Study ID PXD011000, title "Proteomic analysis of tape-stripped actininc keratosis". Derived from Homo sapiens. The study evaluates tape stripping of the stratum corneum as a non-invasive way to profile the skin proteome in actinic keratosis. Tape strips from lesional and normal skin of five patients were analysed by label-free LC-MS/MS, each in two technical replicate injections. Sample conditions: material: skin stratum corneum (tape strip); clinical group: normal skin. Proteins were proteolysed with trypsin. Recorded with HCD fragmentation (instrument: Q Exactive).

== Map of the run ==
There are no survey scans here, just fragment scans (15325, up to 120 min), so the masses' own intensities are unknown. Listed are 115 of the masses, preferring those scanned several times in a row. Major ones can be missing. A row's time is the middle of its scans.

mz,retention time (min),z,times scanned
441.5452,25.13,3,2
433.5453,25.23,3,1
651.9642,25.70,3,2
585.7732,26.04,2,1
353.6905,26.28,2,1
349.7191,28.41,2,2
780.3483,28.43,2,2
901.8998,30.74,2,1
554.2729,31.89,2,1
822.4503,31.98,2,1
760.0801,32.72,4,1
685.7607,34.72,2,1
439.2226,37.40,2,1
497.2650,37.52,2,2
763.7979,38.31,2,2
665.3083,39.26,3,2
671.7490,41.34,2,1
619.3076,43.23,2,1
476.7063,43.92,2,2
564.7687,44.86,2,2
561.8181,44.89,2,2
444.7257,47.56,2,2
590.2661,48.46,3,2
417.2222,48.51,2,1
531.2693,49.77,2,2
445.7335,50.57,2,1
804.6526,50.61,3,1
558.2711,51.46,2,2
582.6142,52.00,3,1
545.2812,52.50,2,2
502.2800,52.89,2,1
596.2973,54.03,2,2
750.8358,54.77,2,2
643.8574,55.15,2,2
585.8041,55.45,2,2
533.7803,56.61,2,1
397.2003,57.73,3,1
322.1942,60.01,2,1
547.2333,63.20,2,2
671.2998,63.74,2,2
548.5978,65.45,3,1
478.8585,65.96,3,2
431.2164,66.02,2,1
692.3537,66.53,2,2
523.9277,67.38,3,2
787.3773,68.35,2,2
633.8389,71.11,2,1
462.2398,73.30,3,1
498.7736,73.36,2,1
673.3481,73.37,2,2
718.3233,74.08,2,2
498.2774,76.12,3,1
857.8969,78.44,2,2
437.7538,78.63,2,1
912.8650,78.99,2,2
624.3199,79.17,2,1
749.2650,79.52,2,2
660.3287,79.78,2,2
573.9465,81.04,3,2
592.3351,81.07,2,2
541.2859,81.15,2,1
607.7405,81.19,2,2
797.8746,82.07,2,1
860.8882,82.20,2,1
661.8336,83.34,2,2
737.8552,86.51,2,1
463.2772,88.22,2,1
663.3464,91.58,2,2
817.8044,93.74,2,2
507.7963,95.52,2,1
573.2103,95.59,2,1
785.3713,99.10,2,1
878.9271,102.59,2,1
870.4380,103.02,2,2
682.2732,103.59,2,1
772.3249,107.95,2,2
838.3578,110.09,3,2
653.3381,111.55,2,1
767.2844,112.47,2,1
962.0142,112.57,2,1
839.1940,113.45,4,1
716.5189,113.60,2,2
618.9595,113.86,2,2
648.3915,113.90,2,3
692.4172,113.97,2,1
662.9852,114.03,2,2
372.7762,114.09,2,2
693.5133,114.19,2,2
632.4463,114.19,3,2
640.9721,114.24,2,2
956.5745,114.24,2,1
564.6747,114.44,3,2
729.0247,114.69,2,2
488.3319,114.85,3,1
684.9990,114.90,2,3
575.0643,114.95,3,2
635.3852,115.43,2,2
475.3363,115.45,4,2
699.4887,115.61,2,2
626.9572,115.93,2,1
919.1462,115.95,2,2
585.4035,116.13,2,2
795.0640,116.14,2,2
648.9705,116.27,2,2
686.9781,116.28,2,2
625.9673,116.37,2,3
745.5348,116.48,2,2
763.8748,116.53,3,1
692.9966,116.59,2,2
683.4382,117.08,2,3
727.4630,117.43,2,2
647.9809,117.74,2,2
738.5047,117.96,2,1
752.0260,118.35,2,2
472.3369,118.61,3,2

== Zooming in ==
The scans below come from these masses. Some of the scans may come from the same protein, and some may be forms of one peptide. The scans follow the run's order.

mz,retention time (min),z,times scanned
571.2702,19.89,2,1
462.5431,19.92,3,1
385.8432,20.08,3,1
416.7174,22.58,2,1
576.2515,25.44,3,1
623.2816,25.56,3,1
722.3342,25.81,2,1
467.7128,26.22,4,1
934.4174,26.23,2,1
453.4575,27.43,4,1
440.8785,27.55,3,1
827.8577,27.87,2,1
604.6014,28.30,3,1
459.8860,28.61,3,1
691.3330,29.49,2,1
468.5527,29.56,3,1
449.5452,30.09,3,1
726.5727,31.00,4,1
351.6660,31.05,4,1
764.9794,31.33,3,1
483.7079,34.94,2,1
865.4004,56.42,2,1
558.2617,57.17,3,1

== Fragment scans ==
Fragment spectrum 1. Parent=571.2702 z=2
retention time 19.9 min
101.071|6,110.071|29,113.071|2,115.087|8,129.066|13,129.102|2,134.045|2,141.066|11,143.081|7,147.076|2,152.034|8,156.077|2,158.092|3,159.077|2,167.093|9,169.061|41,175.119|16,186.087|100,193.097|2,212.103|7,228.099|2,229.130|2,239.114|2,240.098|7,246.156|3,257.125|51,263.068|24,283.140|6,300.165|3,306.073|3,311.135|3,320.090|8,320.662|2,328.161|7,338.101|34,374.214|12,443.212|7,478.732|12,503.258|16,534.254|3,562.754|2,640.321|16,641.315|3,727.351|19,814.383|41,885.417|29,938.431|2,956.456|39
Match: GQAASSHEQAR
How sure: 99%
Fragment ions:
101.071  imm Q
110.071  imm H
115.087  int AA-CO
141.066  int AS-H2O
143.081  int AA
158.092  a2
159.077  int AS
169.061  b2-NH3
175.119  y1
186.087  b2
229.130  a3
239.114  b3-H2O
240.098  b3-NH3
246.156  y2
257.125  b3
300.165  a4
311.135  b4-NH3
320.662  y5++
328.161  b4
374.214  y3
443.212  y8++
478.732  y9++
503.258  y4
562.754  precursor-NH3++
640.321  y5
727.351  y6
814.383  y7
885.417  y8
956.456  y9

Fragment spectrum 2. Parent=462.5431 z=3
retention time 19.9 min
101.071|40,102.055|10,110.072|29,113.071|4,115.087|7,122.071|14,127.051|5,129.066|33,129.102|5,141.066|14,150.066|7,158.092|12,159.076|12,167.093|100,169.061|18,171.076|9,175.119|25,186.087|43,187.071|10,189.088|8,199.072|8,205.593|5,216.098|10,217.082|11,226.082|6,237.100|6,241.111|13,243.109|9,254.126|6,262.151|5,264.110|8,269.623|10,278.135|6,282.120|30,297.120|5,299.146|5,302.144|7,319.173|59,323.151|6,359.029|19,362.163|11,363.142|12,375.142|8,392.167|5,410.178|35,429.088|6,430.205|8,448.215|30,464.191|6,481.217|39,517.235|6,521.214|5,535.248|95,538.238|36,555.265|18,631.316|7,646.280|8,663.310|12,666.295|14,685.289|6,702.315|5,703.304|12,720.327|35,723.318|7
Match: [+57.0215]-HSQAGQGQSEGSR
How sure: 60%
Other candidates: H[+57.0215]SQAGQGQSEGSR 15%; anything else 25%
Fragment ions (top candidate):
101.071  imm Q
102.055  imm E
110.072  imm H
129.066  int AG
158.092  y1-NH3
159.076  int EG-CO
167.093  a1
169.061  int EG-H2O
175.119  y1
186.087  int GQ
187.071  int EG
189.088  int SE-CO
199.072  int SE-H2O
205.593  b3++
216.098  y4-NH3++
217.082  int SE
241.111  b4++
243.109  int GQG
254.126  a2
262.151  y2
264.110  b2-H2O
269.623  b5++
282.120  b2
302.144  y3-NH3
319.173  y3
323.151  y6-H2O++
362.163  b7++
392.167  b3-H2O
410.178  b3
430.205  y4-H2O
448.215  y4
464.191  b4-NH3
481.217  b4
517.235  y5-H2O
521.214  b5-NH3
535.248  y5
538.238  b5
646.280  y6-NH3
663.310  y6
666.295  b6
702.315  y7-H2O
703.304  y7-NH3
720.327  y7
723.318  b7

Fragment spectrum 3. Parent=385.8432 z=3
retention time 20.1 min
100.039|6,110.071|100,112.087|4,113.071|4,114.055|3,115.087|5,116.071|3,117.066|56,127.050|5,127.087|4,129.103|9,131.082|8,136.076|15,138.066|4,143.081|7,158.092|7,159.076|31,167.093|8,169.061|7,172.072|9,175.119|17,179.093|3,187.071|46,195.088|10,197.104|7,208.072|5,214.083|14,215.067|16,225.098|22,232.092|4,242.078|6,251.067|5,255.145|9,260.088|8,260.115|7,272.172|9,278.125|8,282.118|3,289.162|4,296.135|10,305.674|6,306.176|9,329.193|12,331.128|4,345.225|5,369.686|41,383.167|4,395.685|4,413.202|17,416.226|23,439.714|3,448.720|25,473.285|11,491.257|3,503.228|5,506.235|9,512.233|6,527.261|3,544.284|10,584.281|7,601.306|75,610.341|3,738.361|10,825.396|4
Match: [+57.0215]-SDASHGQSGPR
How sure: 90%
Fragment ions:
110.071  imm H
112.087  imm R-NH3
117.066  a1
131.082  int AS-CO
158.092  y1-NH3
159.076  int AS
167.093  int HG-CO
175.119  y1
187.071  int DA
195.088  int HG
197.104  int SH-CO
225.098  int SH
232.092  a2
242.078  b2-H2O
255.145  y2-NH3
260.088  b2
272.172  y2
278.125  int ASH-H2O
282.118  int SHG
296.135  int ASH
329.193  y3
331.128  b3
369.686  y7++
413.202  y8++
416.226  y4
439.714  y9-H2O++
448.720  y9++
506.235  y10++
527.261  y5-NH3
544.284  y5
584.281  y6-NH3
601.306  y6
738.361  y7
825.396  y8

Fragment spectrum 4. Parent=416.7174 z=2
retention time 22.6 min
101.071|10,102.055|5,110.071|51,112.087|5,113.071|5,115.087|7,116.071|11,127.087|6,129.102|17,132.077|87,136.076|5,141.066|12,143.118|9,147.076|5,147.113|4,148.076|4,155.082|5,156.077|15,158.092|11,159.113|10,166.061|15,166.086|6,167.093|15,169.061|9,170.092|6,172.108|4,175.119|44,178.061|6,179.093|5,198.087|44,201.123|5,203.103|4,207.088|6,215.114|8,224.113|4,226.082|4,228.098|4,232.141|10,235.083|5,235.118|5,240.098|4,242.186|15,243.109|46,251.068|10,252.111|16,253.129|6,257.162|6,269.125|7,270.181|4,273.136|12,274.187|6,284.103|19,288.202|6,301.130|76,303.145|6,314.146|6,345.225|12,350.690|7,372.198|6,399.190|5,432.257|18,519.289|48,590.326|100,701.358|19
Match: [+57.0215]-GQASSAVR
How sure: 75%
Other candidates: anything else 25%
Fragment ions:
101.071  imm Q
112.087  imm R-NH3
158.092  y1-NH3
175.119  y1
215.114  a2
226.082  b2-NH3
243.109  b2
257.162  y2-NH3
274.187  y2
314.146  b3
345.225  y3
350.690  y7-H2O++
432.257  y4
519.289  y5
590.326  y6
701.358  y7-NH3

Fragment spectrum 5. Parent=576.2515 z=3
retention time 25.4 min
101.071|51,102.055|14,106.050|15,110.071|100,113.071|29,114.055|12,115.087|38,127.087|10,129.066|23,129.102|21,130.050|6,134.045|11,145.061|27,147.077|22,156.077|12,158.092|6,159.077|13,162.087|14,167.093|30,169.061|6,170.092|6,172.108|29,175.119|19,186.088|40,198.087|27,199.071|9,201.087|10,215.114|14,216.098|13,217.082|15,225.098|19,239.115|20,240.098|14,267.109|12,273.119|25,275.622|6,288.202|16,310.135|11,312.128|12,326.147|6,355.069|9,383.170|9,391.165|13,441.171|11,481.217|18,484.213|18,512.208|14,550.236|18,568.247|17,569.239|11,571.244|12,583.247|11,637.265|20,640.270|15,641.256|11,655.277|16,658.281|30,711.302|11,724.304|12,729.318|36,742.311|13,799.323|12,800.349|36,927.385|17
Match: HTQNSSSGQAASSHEQA
How sure: 99%
Fragment ions:
101.071  imm Q
102.055  imm E
110.071  imm H
201.087  y2-NH3
239.115  b2
273.119  int SGQ
275.622  b5-H2O++
312.128  int SSH
383.170  int ASSH
391.165  b8-H2O++
441.171  int SSHE
481.217  b4
484.213  y4
550.236  b5-H2O
568.247  b5
571.244  y5
637.265  b6-H2O
640.270  y6-H2O
641.256  y6-NH3
655.277  b6
658.281  y6
711.302  y7-H2O
724.304  b7-H2O
729.318  y7
742.311  b7
799.323  b8
800.349  y8
927.385  b9

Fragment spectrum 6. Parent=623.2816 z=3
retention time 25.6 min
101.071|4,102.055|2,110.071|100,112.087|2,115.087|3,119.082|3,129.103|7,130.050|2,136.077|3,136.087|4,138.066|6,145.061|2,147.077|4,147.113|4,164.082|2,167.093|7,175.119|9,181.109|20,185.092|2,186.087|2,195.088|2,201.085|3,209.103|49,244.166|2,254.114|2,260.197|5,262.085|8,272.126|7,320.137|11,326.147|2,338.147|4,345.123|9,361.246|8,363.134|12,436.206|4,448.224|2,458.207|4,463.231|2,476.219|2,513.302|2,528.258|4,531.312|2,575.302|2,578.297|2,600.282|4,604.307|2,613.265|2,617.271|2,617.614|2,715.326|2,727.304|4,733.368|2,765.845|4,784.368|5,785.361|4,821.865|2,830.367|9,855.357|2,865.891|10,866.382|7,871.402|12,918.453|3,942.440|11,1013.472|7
Match: HAETSSGGQAASSH[+57.0215]EQAR
How sure: 60%
Other candidates: HAETSSGGQAASSHE[+57.0215]QAR 10%; anything else 30%
Fragment ions (top candidate):
101.071  imm Q
102.055  imm E
110.071  imm H
112.087  imm R-NH3
145.061  int SG
175.119  y1
181.109  a2
186.087  int GQ
201.085  int AE
209.103  b2
320.137  b3-H2O
338.147  b3
436.206  y7++
613.265  b6
617.271  precursor-H2O+++
617.614  precursor-NH3+++
715.326  y14++
727.304  b8
765.845  y15++
784.368  y6
821.865  y16-NH3++
830.367  y16++
855.357  b9
865.891  y17++
871.402  y7
942.440  y8
1013.472  y9

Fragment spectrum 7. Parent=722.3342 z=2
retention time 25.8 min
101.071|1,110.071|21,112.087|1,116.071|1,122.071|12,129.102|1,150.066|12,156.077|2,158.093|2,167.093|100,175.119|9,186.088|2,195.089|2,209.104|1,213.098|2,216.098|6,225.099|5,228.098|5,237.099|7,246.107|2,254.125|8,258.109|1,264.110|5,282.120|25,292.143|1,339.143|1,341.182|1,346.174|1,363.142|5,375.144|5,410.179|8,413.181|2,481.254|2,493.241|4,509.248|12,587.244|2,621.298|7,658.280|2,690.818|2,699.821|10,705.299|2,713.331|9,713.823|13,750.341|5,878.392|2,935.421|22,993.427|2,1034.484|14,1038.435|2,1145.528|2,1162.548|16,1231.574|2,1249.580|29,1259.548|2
Match: H[+57.0215]SQVGQEQSSGSR
How sure: 45%
Other candidates: [+57.0215]-HSQVGQEQSSGSR 45%
Fragment ions (top candidate):
101.071  imm Q
110.071  imm H
112.087  imm R-NH3
158.093  y1-NH3
167.093  a1
175.119  y1
186.088  int GQ
216.098  int SQ
254.125  a2
258.109  int QE
264.110  b2-H2O
282.120  b2
410.179  b3
481.254  a4
493.241  y5
509.248  b4
621.298  y6
713.331  precursor-H2O++
713.823  precursor-NH3++
750.341  y7
878.392  y8
935.421  y9
1034.484  y10
1145.528  y11-NH3
1162.548  y11
1231.574  y12-H2O
1249.580  y12

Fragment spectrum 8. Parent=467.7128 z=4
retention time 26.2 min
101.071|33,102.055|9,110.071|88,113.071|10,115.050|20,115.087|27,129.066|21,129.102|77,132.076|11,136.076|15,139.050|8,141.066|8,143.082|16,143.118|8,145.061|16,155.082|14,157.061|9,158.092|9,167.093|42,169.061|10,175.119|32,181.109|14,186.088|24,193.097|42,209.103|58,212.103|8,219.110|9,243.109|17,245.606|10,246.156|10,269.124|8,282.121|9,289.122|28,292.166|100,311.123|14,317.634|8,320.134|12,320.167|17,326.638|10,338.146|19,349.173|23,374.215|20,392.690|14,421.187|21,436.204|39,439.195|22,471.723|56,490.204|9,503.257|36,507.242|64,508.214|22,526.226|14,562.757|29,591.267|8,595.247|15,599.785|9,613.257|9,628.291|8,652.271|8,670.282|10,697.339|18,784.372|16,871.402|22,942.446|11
Against scan 1, the neutral mass is about 726.30 Da heavier. Shared peaks include that scan's y1, y2, y3 and y4.
Match: HAETSSGGQAASSH[+57.0215]EQAR
How sure: 90%
Fragment ions:
101.071  imm Q
102.055  imm E
110.071  imm H
115.050  int GG
115.087  int AA-CO
143.082  int AA
145.061  int SG
158.092  y1-NH3
175.119  y1
181.109  a2
186.088  int GQ
209.103  b2
243.109  int GGQ
246.156  y2
282.121  int SH[+57.0215]
320.134  b3-H2O
326.638  b7-H2O++
338.146  b3
349.173  y5++
374.215  y3
392.690  y6++
421.187  b4-H2O
436.204  y7++
439.195  b4
471.723  y8++
503.257  y4
507.242  y9++
508.214  b5-H2O
526.226  b5
562.757  y10-NH3++
591.267  y11-NH3++
595.247  b6-H2O
599.785  y11++
613.257  b6
628.291  y12++
652.271  b7-H2O
670.282  b7
697.339  y5
784.372  y6
871.402  y7
942.446  y8

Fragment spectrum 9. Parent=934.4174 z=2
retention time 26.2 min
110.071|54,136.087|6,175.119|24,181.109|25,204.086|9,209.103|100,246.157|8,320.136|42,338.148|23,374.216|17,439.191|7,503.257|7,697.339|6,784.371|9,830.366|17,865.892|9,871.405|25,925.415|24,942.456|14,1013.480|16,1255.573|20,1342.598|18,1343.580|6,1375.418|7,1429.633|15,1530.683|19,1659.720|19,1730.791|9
Same neutral mass as scan 8, in a different charge state and at about the same time. Shared peaks include scan 8's y1, y2, y3, y4, y5, y6, y7 and y8.
Match: HAETSSGGQAASSH[+57.0215]EQAR
How sure: 85%
Other candidates: anything else 15%
Fragment ions:
110.071  imm H
175.119  y1
181.109  a2
209.103  b2
246.157  y2
320.136  b3-H2O
338.148  b3
374.216  y3
439.191  b4
503.257  y4
697.339  y5
784.371  y6
830.366  y16++
865.892  y17++
871.405  y7
925.415  precursor-H2O++
942.456  y8
1013.480  y9
1255.573  y12
1342.598  y13
1429.633  y14
1530.683  y15
1659.720  y16
1730.791  y17

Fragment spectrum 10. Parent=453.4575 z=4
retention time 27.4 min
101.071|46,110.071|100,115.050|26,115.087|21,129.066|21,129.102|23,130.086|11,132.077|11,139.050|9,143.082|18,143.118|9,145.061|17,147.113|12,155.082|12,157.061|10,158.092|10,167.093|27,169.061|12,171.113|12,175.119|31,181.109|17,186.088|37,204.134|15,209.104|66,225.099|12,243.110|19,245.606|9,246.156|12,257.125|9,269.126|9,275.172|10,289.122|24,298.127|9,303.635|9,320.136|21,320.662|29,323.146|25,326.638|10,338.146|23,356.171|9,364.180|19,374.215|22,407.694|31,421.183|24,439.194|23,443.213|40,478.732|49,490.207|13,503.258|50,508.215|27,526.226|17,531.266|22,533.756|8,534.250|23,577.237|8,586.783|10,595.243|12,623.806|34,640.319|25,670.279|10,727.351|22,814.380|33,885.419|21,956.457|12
Compared with scan 9, the neutral mass is about 57.02 Da lighter. Shared peaks include scan 9's b2, b3, b4, y1, y2, y3 and y4. Moved by the same mass: scan 9's y5 to 640.319, y6 to 727.351, y7 to 814.380, y8 to 885.419, y9 to 956.457.
Match: HAETSSGGQAASSHEQAR
How sure: 99%
Fragment ions:
101.071  imm Q
110.071  imm H
115.050  int GG
115.087  int AA-CO
143.082  int AA
145.061  int SG
158.092  y1-NH3
175.119  y1
181.109  a2
186.088  int GQ
209.104  b2
225.099  int SH
243.110  int GGQ
246.156  y2
257.125  int GQA
298.127  b6-H2O++
320.136  b3-H2O
320.662  y5++
326.638  b7-H2O++
338.146  b3
364.180  y6++
374.215  y3
407.694  y7++
421.183  b4-H2O
439.194  b4
443.213  y8++
478.732  y9++
503.258  y4
508.215  b5-H2O
526.226  b5
533.756  y10-H2O++
534.250  y10-NH3++
595.243  b6-H2O
640.319  y5
670.279  b7
727.351  y6
814.380  y7
885.419  y8
956.457  y9

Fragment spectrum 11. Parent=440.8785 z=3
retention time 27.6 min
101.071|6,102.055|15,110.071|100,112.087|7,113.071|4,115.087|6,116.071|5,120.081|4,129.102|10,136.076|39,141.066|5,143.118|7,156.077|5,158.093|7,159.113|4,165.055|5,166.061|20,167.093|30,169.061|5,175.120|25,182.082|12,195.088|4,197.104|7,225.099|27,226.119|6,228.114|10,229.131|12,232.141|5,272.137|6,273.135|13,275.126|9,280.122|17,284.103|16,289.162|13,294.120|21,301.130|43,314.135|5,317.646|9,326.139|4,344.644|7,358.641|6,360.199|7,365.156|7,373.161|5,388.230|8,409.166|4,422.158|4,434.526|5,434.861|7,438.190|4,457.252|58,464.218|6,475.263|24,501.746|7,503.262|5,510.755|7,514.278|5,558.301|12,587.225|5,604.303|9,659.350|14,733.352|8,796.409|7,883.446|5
Match: YHHSHTTPQGR
How sure: 99%
Fragment ions:
101.071  imm Q
110.071  imm H
112.087  imm R-NH3
136.076  imm Y
158.093  y1-NH3
175.120  y1
197.104  int HS-CO
225.099  int HS
226.119  int PQ
229.131  y4++
232.141  y2
273.135  a2
275.126  int HH
301.130  b2
360.199  y3
373.161  b6-H2O++
438.190  b3
457.252  y4
501.746  y9-H2O++
510.755  y9++
558.301  y5
659.350  y6
796.409  y7
883.446  y8

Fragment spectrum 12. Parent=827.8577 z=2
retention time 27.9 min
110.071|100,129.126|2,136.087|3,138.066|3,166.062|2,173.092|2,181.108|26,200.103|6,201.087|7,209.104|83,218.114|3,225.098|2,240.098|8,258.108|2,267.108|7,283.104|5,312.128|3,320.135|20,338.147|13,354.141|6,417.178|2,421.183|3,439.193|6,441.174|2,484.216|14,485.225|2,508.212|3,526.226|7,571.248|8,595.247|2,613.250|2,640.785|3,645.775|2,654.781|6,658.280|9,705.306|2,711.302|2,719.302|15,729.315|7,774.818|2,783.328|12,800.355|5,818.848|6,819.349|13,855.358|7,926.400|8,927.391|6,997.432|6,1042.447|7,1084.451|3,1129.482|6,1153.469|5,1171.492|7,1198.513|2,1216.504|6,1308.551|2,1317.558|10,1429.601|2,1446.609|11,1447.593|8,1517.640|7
Relative to scan 10, the neutral mass is about 156.10 Da lighter. Recurring here: that scan's b2, b3, b4 and b5. Moved by the same mass: that scan's y3 to 218.114 (y2 here), y5 to 484.216 (y4 here), y6 to 571.248 (y5 here), y7 to 658.280 (y6 here), y8 to 729.315 (y7 here).
Match: HAETSSGGQAASSHEQA
How sure: 99%
Fragment ions:
110.071  imm H
181.108  a2
200.103  y2-H2O
201.087  y2-NH3
209.104  b2
218.114  y2
225.098  int SH
240.098  int EQ-H2O
258.108  int EQ
267.108  int HE
312.128  int SSH
320.135  b3-H2O
338.147  b3
354.141  int SHE
421.183  b4-H2O
439.193  b4
441.174  int SSHE
484.216  y4
508.212  b5-H2O
526.226  b5
571.248  y5
595.247  b6-H2O
613.250  b6
645.775  b14-H2O++
654.781  b14++
658.280  y6
711.302  y7-H2O
719.302  b15++
729.315  y7
774.818  b16-NH3++
783.328  b16++
800.355  y8
818.848  precursor-H2O++
819.349  precursor-NH3++
855.358  b9
926.400  b10
997.432  b11
1042.447  y11
1084.451  b12
1129.482  y12
1153.469  b13-H2O
1171.492  b13
1198.513  y13-H2O
1216.504  y13
1308.551  b14
1317.558  y14
1429.601  y15-NH3
1446.609  y15
1517.640  y16

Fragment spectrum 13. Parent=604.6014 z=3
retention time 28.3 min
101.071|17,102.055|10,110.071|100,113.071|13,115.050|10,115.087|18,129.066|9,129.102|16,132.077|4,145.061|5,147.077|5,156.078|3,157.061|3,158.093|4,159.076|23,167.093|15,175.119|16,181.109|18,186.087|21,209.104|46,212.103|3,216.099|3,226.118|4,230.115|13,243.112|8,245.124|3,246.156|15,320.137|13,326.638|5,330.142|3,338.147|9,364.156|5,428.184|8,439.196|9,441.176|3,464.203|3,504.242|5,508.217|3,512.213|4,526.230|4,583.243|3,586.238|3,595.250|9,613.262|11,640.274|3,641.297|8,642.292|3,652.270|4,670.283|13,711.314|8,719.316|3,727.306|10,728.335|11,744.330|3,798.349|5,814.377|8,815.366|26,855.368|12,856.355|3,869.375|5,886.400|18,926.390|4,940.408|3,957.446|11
Compared with scan 10, the neutral mass is about 0.98 Da heavier. Recurring here: that scan's b2, b3, b4, b5, b7, y1 and y2. Moved by the same mass: scan 10's y4 to 504.242, y5 to 641.297, y6 to 728.335, y7 to 815.366, y8 to 886.400.
Match: HAETSSGGQAASSHEQ[+0.9840]AR
How sure: 98%
Fragment ions:
101.071  imm Q
102.055  imm E
110.071  imm H
115.050  int GG
145.061  int SG
158.093  y1-NH3
159.076  int AS
175.119  y1
181.109  a2
186.087  int GQ
209.104  b2
212.103  int AAS-H2O
230.115  int AAS
243.112  int GGQ
246.156  y2
320.137  b3-H2O
326.638  b7-H2O++
330.142  int SGGQ
338.147  b3
364.156  b8++
428.184  b9++
439.196  b4
441.176  int SSHE
504.242  y4
508.217  b5-H2O
526.230  b5
595.250  b6-H2O
613.262  b6
641.297  y5
652.270  b7-H2O
670.283  b7
711.314  y6-NH3
719.316  b15++
727.306  b8
728.335  y6
798.349  y7-NH3
815.366  y7
855.368  b9
869.375  y8-NH3
886.400  y8
926.390  b10
940.408  y9-NH3
957.446  y9

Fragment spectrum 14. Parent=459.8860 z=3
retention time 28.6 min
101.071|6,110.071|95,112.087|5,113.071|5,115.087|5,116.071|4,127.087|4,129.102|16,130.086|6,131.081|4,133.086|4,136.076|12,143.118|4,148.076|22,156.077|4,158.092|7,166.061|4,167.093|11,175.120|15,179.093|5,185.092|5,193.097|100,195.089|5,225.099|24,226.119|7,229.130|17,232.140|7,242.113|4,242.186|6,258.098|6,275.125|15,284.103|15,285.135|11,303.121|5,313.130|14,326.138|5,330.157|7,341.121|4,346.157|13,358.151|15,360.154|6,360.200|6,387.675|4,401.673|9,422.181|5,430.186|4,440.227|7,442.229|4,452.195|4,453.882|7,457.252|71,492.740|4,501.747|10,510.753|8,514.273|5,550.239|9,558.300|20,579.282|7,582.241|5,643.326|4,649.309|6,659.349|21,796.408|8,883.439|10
Against scan 11, the neutral mass is about 57.02 Da heavier. Recurring here: scan 11's y3, y4, y4++, y5, y6, y7, y8 and y9++. Shifted by that mass: that scan's b2 to 358.151 (b3 here).
Match: GYHHSHTTPQGR
How sure: 99%
Fragment ions:
101.071  imm Q
110.071  imm H
112.087  imm R-NH3
136.076  imm Y
158.092  y1-NH3
175.120  y1
193.097  a2
225.099  int HS
226.119  int PQ
229.130  y4++
232.140  y2
275.125  int HH
330.157  a3
358.151  b3
360.154  b6++
360.200  y3
401.673  b7-H2O++
440.227  y4-NH3
452.195  b8-H2O++
453.882  precursor-H2O+++
457.252  y4
501.747  y9-H2O++
510.753  y9++
558.300  y5
579.282  y10++
582.241  b5
659.349  y6
796.408  y7
883.439  y8

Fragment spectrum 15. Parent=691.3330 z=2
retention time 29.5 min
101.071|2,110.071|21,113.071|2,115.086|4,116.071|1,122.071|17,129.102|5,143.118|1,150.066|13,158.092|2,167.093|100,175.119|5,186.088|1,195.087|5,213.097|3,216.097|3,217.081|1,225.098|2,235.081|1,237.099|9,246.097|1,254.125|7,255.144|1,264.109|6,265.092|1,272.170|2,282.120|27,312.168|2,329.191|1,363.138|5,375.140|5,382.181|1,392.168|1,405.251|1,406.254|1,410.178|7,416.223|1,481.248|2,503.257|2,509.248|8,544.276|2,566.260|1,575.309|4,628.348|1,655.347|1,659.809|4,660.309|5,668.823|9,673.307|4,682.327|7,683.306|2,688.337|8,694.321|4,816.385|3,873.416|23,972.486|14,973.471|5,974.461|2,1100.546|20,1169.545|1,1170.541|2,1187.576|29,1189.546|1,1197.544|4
Match: [+57.0215]-HSQVGQGQSSGPR
How sure: 50%
Other candidates: H[+57.0215]SQVGQGQSSGPR 35%
Fragment ions (top candidate):
101.071  imm Q
110.071  imm H
158.092  y1-NH3
167.093  a1
175.119  y1
186.088  int GQ
195.087  b1
216.097  int SQ
254.125  a2
255.144  y2-NH3
264.109  b2-H2O
272.170  y2
282.120  b2
312.168  y3-NH3
329.191  y3
382.181  a3
392.168  b3-H2O
410.178  b3
416.223  y4
481.248  a4
503.257  y5
509.248  b4
682.327  precursor-H2O++
688.337  y7
694.321  b6
873.416  y9
972.486  y10
1100.546  y11
1170.541  y12-NH3
1187.576  y12

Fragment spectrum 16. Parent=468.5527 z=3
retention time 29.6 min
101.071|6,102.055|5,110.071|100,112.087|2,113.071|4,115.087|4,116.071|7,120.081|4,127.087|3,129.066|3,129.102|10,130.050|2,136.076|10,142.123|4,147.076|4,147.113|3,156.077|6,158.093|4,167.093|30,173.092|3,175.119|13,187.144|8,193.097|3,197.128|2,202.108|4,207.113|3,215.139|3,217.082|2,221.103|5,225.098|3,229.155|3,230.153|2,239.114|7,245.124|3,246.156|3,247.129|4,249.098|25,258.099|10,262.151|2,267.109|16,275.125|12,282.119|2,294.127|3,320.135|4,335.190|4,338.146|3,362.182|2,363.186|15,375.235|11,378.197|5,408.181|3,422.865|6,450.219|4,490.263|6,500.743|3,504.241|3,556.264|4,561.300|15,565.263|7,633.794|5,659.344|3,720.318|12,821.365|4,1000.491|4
Match: HHEASSH[+57.0215]ADISR
How sure: 90%
Fragment ions:
102.055  imm E
110.071  imm H
112.087  imm R-NH3
158.093  y1-NH3
175.119  y1
239.114  int HE-CO
245.124  y2-NH3
247.129  a2
249.098  int HE-H2O
262.151  y2
267.109  int HE
275.125  b2
282.119  int SH[+57.0215]
320.135  int HEA-H2O
338.146  int HEA
375.235  y3
378.197  y6++
422.865  y11+++
490.263  y4
500.743  y9++
556.264  y10-H2O++
561.300  y5
565.263  y10++
633.794  y11++
1000.491  y9

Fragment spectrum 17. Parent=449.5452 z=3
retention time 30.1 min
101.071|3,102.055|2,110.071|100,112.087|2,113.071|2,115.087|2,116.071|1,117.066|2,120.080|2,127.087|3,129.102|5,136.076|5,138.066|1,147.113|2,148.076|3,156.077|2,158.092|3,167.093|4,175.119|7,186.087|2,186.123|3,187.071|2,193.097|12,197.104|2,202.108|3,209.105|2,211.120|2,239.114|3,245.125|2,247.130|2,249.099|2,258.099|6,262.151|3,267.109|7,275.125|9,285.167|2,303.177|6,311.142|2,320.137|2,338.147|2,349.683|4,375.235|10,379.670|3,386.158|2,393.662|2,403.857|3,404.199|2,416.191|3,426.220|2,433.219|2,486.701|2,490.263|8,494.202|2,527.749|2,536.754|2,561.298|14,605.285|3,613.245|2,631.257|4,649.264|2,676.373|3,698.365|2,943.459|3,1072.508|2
Compared with scan 16, the neutral mass is about 57.02 Da lighter. Shared peaks include that scan's b2, y1, y2, y3, y4 and y5. Moved by the same mass, divided by the ion's charge: that scan's y6++ to 349.683, y9 to 943.459, y10++ to 536.754, y11++ to 605.285, y11+++ to 403.857.
Match: HHEASSHADISR
How sure: 99%
Fragment ions:
102.055  imm E
110.071  imm H
112.087  imm R-NH3
138.066  b2++
158.092  y1-NH3
175.119  y1
187.071  int AD
209.105  int HA
239.114  int HE-CO
245.125  y2-NH3
247.130  a2
249.099  int HE-H2O
262.151  y2
267.109  int HE
275.125  b2
320.137  int HEA-H2O
338.147  int HEA
349.683  y6++
375.235  y3
386.158  b3-H2O
403.857  y11+++
486.701  b9++
490.263  y4
527.749  y10-H2O++
536.754  y10++
561.298  y5
605.285  y11++
631.257  b6-H2O
649.264  b6
698.365  y6
943.459  y9
1072.508  y10

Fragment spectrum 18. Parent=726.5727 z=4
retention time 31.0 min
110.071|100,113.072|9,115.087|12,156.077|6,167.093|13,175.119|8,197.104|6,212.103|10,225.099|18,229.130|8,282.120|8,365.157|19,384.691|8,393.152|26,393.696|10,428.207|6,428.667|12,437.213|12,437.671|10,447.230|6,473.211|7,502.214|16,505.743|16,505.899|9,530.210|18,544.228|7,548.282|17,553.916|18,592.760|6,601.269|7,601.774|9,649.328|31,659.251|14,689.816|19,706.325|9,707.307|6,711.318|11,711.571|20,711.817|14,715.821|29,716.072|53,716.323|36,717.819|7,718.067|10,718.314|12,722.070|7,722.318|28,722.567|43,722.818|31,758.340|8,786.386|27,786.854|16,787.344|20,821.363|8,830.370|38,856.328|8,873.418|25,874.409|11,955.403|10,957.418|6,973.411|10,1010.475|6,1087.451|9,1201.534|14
Match: [-17.0265]-QGSHHEQSVDRSGHSGSHHSHTTSQGR
How sure: 99%
Fragment ions:
110.071  imm H
175.119  y1
197.104  int SH-CO
225.099  int SH
282.120  int GSH
365.157  a4
384.691  y7-H2O++
393.152  b4
393.696  y7++
428.207  y8-H2O++
428.667  b8-H2O++
437.213  y8++
437.671  b8++
447.230  y4
502.214  a5
505.743  y9++
505.899  y14+++
530.210  b5
548.282  y5
553.916  y16+++
649.328  y6
659.251  b6
689.816  y13++
706.325  y20+++
722.070  precursor-H2O++++
722.318  precursor-NH3++++
722.567  precursor-NH3++++ isotope
722.818  precursor-NH3++++ 2nd isotope
758.340  y14++
786.386  y7
786.854  y15++
821.363  y16-H2O++
830.370  y16++
856.328  b8-H2O
873.418  y8
955.403  b9-H2O
957.418  y18-NH3++
973.411  b9
1010.475  y9

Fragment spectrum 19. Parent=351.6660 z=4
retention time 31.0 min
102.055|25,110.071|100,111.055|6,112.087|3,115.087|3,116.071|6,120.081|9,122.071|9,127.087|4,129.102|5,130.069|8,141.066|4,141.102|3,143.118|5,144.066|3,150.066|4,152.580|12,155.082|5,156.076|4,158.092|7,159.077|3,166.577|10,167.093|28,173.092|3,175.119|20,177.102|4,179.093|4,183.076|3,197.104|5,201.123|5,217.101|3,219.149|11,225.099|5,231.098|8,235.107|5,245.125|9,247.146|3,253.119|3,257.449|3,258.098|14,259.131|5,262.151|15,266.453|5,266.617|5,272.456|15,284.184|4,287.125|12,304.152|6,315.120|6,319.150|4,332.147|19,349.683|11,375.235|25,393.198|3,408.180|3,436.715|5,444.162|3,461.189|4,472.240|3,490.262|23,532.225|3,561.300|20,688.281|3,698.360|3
Match: [+57.0215]-HHEASSHADISR
How sure: 35%
Other candidates: HH[+57.0215]EASSHADISR 20%; H[+57.0215]HEASSHADISR 20%; anything else 25%
Fragment ions (top candidate):
102.055  imm E
110.071  imm H
112.087  imm R-NH3
141.066  int AS-H2O
158.092  y1-NH3
159.077  int AS
166.577  b2++
167.093  a1
175.119  y1
197.104  int SH-CO
201.123  int IS
225.099  int SH
231.098  b3++
245.125  y2-NH3
262.151  y2
266.617  b4++
304.152  a2
332.147  b2
349.683  y6++
375.235  y3
393.198  y7++
436.715  y8++
461.189  b3
490.262  y4
532.225  b4
561.300  y5
688.281  b6-H2O
698.360  y6

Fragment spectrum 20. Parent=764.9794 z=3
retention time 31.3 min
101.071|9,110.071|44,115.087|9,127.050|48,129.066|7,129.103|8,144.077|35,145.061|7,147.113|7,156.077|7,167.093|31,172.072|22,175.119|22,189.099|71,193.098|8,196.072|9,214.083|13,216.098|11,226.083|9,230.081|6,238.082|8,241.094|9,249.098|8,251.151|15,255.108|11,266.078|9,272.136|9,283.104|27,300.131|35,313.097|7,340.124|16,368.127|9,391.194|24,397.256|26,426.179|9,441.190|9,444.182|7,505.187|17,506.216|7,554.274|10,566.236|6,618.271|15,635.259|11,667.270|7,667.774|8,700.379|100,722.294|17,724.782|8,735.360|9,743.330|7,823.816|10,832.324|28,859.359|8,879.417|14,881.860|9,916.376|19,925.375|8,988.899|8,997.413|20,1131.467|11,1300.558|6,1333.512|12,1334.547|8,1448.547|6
Match: [+57.0215]-NQGSSVSQDSDSQGHSEDSER
How sure: 85%
Other candidates: anything else 15%
Fragment ions:
101.071  imm Q
110.071  imm H
127.050  int GS-H2O
144.077  a1
145.061  int GS
172.072  b1
175.119  y1
216.098  int SQ
272.136  a2
283.104  b2-NH3
300.131  b2
340.124  b3-NH3
391.194  y3
426.179  b4-H2O
444.182  b4
506.216  y4
566.236  y10++
635.259  y5
667.270  y12++
667.774  y12++ isotope
722.294  y6
724.782  y13++
823.816  y15-NH3++
832.324  y15++
859.359  y7
881.860  y16++
916.376  y8
925.375  y17++
988.899  y19-NH3++
997.413  y19++
1131.467  y10
1333.512  y12
1448.547  y13

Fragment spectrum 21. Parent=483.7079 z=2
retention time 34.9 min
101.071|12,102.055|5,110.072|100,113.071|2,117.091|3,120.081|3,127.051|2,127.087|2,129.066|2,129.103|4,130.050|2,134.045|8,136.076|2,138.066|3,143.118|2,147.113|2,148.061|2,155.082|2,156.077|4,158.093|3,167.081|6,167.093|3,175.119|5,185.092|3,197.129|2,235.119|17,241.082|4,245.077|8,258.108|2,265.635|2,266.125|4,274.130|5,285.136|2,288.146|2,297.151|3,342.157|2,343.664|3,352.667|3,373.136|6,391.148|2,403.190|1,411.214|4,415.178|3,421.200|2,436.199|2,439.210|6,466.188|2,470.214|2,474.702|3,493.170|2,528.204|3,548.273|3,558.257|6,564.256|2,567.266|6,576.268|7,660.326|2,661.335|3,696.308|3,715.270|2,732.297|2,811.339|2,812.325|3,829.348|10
Match: HPGFHQED
How sure: 99%
Fragment ions:
101.071  imm Q
102.055  imm E
110.072  imm H
120.081  imm F
127.087  int PG-CO
134.045  y1
155.082  int PG
235.119  b2
245.077  y2-H2O
258.108  int QE
266.125  int HQ
274.130  b3-H2O
285.136  int FH
342.157  int GFH
343.664  b6-H2O++
352.667  b6++
373.136  y3-H2O
391.148  y3
411.214  a4
415.178  y7++
421.200  b4-H2O
439.210  b4
470.214  int GFHQ
474.702  precursor-H2O++
528.204  y4
548.273  a5
558.257  b5-H2O
567.266  int PGFHQ
576.268  b5
696.308  int PGFHQE
715.270  y6-NH3
732.297  y6
811.339  y7-H2O
812.325  y7-NH3
829.348  y7

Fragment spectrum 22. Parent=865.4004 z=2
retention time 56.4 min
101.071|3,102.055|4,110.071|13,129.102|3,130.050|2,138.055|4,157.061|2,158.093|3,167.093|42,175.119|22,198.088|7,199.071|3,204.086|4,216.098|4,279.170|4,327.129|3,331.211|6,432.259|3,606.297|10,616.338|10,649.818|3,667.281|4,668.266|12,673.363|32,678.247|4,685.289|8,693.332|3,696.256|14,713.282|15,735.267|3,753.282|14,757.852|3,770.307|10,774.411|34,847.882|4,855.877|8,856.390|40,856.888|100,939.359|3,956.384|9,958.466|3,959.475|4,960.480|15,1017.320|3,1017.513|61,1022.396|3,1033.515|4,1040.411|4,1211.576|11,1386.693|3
Match: QSESSH[+57.0215]GWTGPSTGVR
How sure: 75%
Other candidates: anything else 25%
Fragment ions:
101.071  a1
102.055  imm E
110.071  imm H
158.093  y1-NH3
175.119  y1
198.088  b2-H2O
199.071  b2-NH3
216.098  b2
327.129  b3-H2O
331.211  y3
432.259  y4
606.297  y11++
616.338  y6
649.818  y12++
673.363  y7
685.289  a6
693.332  y13++
696.256  b6-NH3
713.282  b6
753.282  b7-NH3
757.852  y14++
770.307  b7
774.411  y8
856.390  precursor-H2O++
856.888  precursor-NH3++
939.359  b8-NH3
956.384  b8
960.480  y9
1017.513  y10
1040.411  b9-NH3
1211.576  y11

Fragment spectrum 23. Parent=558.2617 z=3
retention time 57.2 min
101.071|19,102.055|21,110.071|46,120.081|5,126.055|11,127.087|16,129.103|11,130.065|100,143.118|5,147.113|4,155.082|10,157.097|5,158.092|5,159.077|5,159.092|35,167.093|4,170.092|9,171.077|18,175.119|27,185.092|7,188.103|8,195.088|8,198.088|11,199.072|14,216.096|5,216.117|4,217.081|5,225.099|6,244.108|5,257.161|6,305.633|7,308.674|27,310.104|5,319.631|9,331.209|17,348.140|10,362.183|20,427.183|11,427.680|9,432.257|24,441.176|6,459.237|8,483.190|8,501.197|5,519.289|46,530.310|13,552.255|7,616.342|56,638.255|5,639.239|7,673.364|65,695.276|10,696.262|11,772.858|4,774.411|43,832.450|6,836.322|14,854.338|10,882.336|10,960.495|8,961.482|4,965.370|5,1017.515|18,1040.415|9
Match: QSESSHGWTGPSTGVR
How sure: 99%
Fragment ions:
101.071  a1
102.055  imm E
110.071  imm H
127.087  int GP-CO
129.103  int GV-CO
155.082  int GP
157.097  int GV
158.092  y1-NH3
159.077  int TG
159.092  imm W
167.093  int HG-CO
175.119  y1
185.092  int PS
188.103  a2
195.088  int HG
198.088  b2-H2O
199.072  b2-NH3
216.096  b2
217.081  int SE
225.099  int SH
244.108  int GW
257.161  y2-NH3
308.674  y6++
319.631  b6-H2O++
331.209  y3
348.140  b7-H2O++
432.257  y4
441.176  int ESSH
501.197  b5-H2O
519.289  y5
552.255  precursor-H2O+++
616.342  y6
638.255  b6-H2O
639.239  b6-NH3
673.364  y7
695.276  b7-H2O
696.262  b7-NH3
772.858  y15++
774.411  y8
882.336  b8-NH3
960.495  y9
1017.515  y10
1040.415  b10-NH3

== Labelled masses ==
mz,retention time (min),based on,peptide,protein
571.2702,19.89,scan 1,GQAASSHEQAR,FLG
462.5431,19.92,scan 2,[+57.0215]-HSQAGQGQSEGSR (uncertain),"FLG, if the peptide is right"
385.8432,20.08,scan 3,[+57.0215]-SDASHGQSGPR,FLG
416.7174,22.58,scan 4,[+57.0215]-GQASSAVR (uncertain),"FLG, if the peptide is right"
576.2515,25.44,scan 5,HTQNSSSGQAASSHEQA,FLG
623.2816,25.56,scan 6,HAETSSGGQAASSH[+57.0215]EQAR (uncertain),"FLG, if the peptide is right"
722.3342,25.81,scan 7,H[+57.0215]SQVGQEQSSGSR (site uncertain),FLG
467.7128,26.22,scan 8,HAETSSGGQAASSH[+57.0215]EQAR,FLG
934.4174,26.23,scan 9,HAETSSGGQAASSH[+57.0215]EQAR,FLG
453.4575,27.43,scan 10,HAETSSGGQAASSHEQAR,FLG
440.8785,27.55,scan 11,YHHSHTTPQGR,FLG
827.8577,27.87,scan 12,HAETSSGGQAASSHEQA,FLG
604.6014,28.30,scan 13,HAETSSGGQAASSHEQ[+0.9840]AR,FLG
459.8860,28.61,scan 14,GYHHSHTTPQGR,FLG
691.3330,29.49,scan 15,[+57.0215]-HSQVGQGQSSGPR (site uncertain),FLG
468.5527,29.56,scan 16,HHEASSH[+57.0215]ADISR,FLG
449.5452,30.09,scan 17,HHEASSHADISR,FLG
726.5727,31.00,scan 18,[-17.0265]-QGSHHEQSVDRSGHSGSHHSHTTSQGR,FLG
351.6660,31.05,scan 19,[+57.0215]-HHEASSHADISR (only a guess),"FLG, if the peptide is right"
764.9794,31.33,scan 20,[+57.0215]-NQGSSVSQDSDSQGHSEDSER,FLG
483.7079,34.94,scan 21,HPGFHQED,FLG
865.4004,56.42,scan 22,QSESSH[+57.0215]GWTGPSTGVR (uncertain),"FLG, if the peptide is right"
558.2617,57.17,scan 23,QSESSHGWTGPSTGVR,FLG

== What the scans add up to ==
- Scans 1, 3, 5, 7, 8, 9, 10, 11, 12, 13, 14, 15, 16, 17, 18, 20, 21 and 23: 14 peptides of Filaggrin (FLG, P20930). These scans cover residues 600-612, 616-636, 684-701, 802-817, 853-879, 913-924, 1009-1026, 1249-1261, 1308-1315 and 1516-1538 of its 4061 residues. Scans 2, 4, 6, 19 and 22 may belong here too.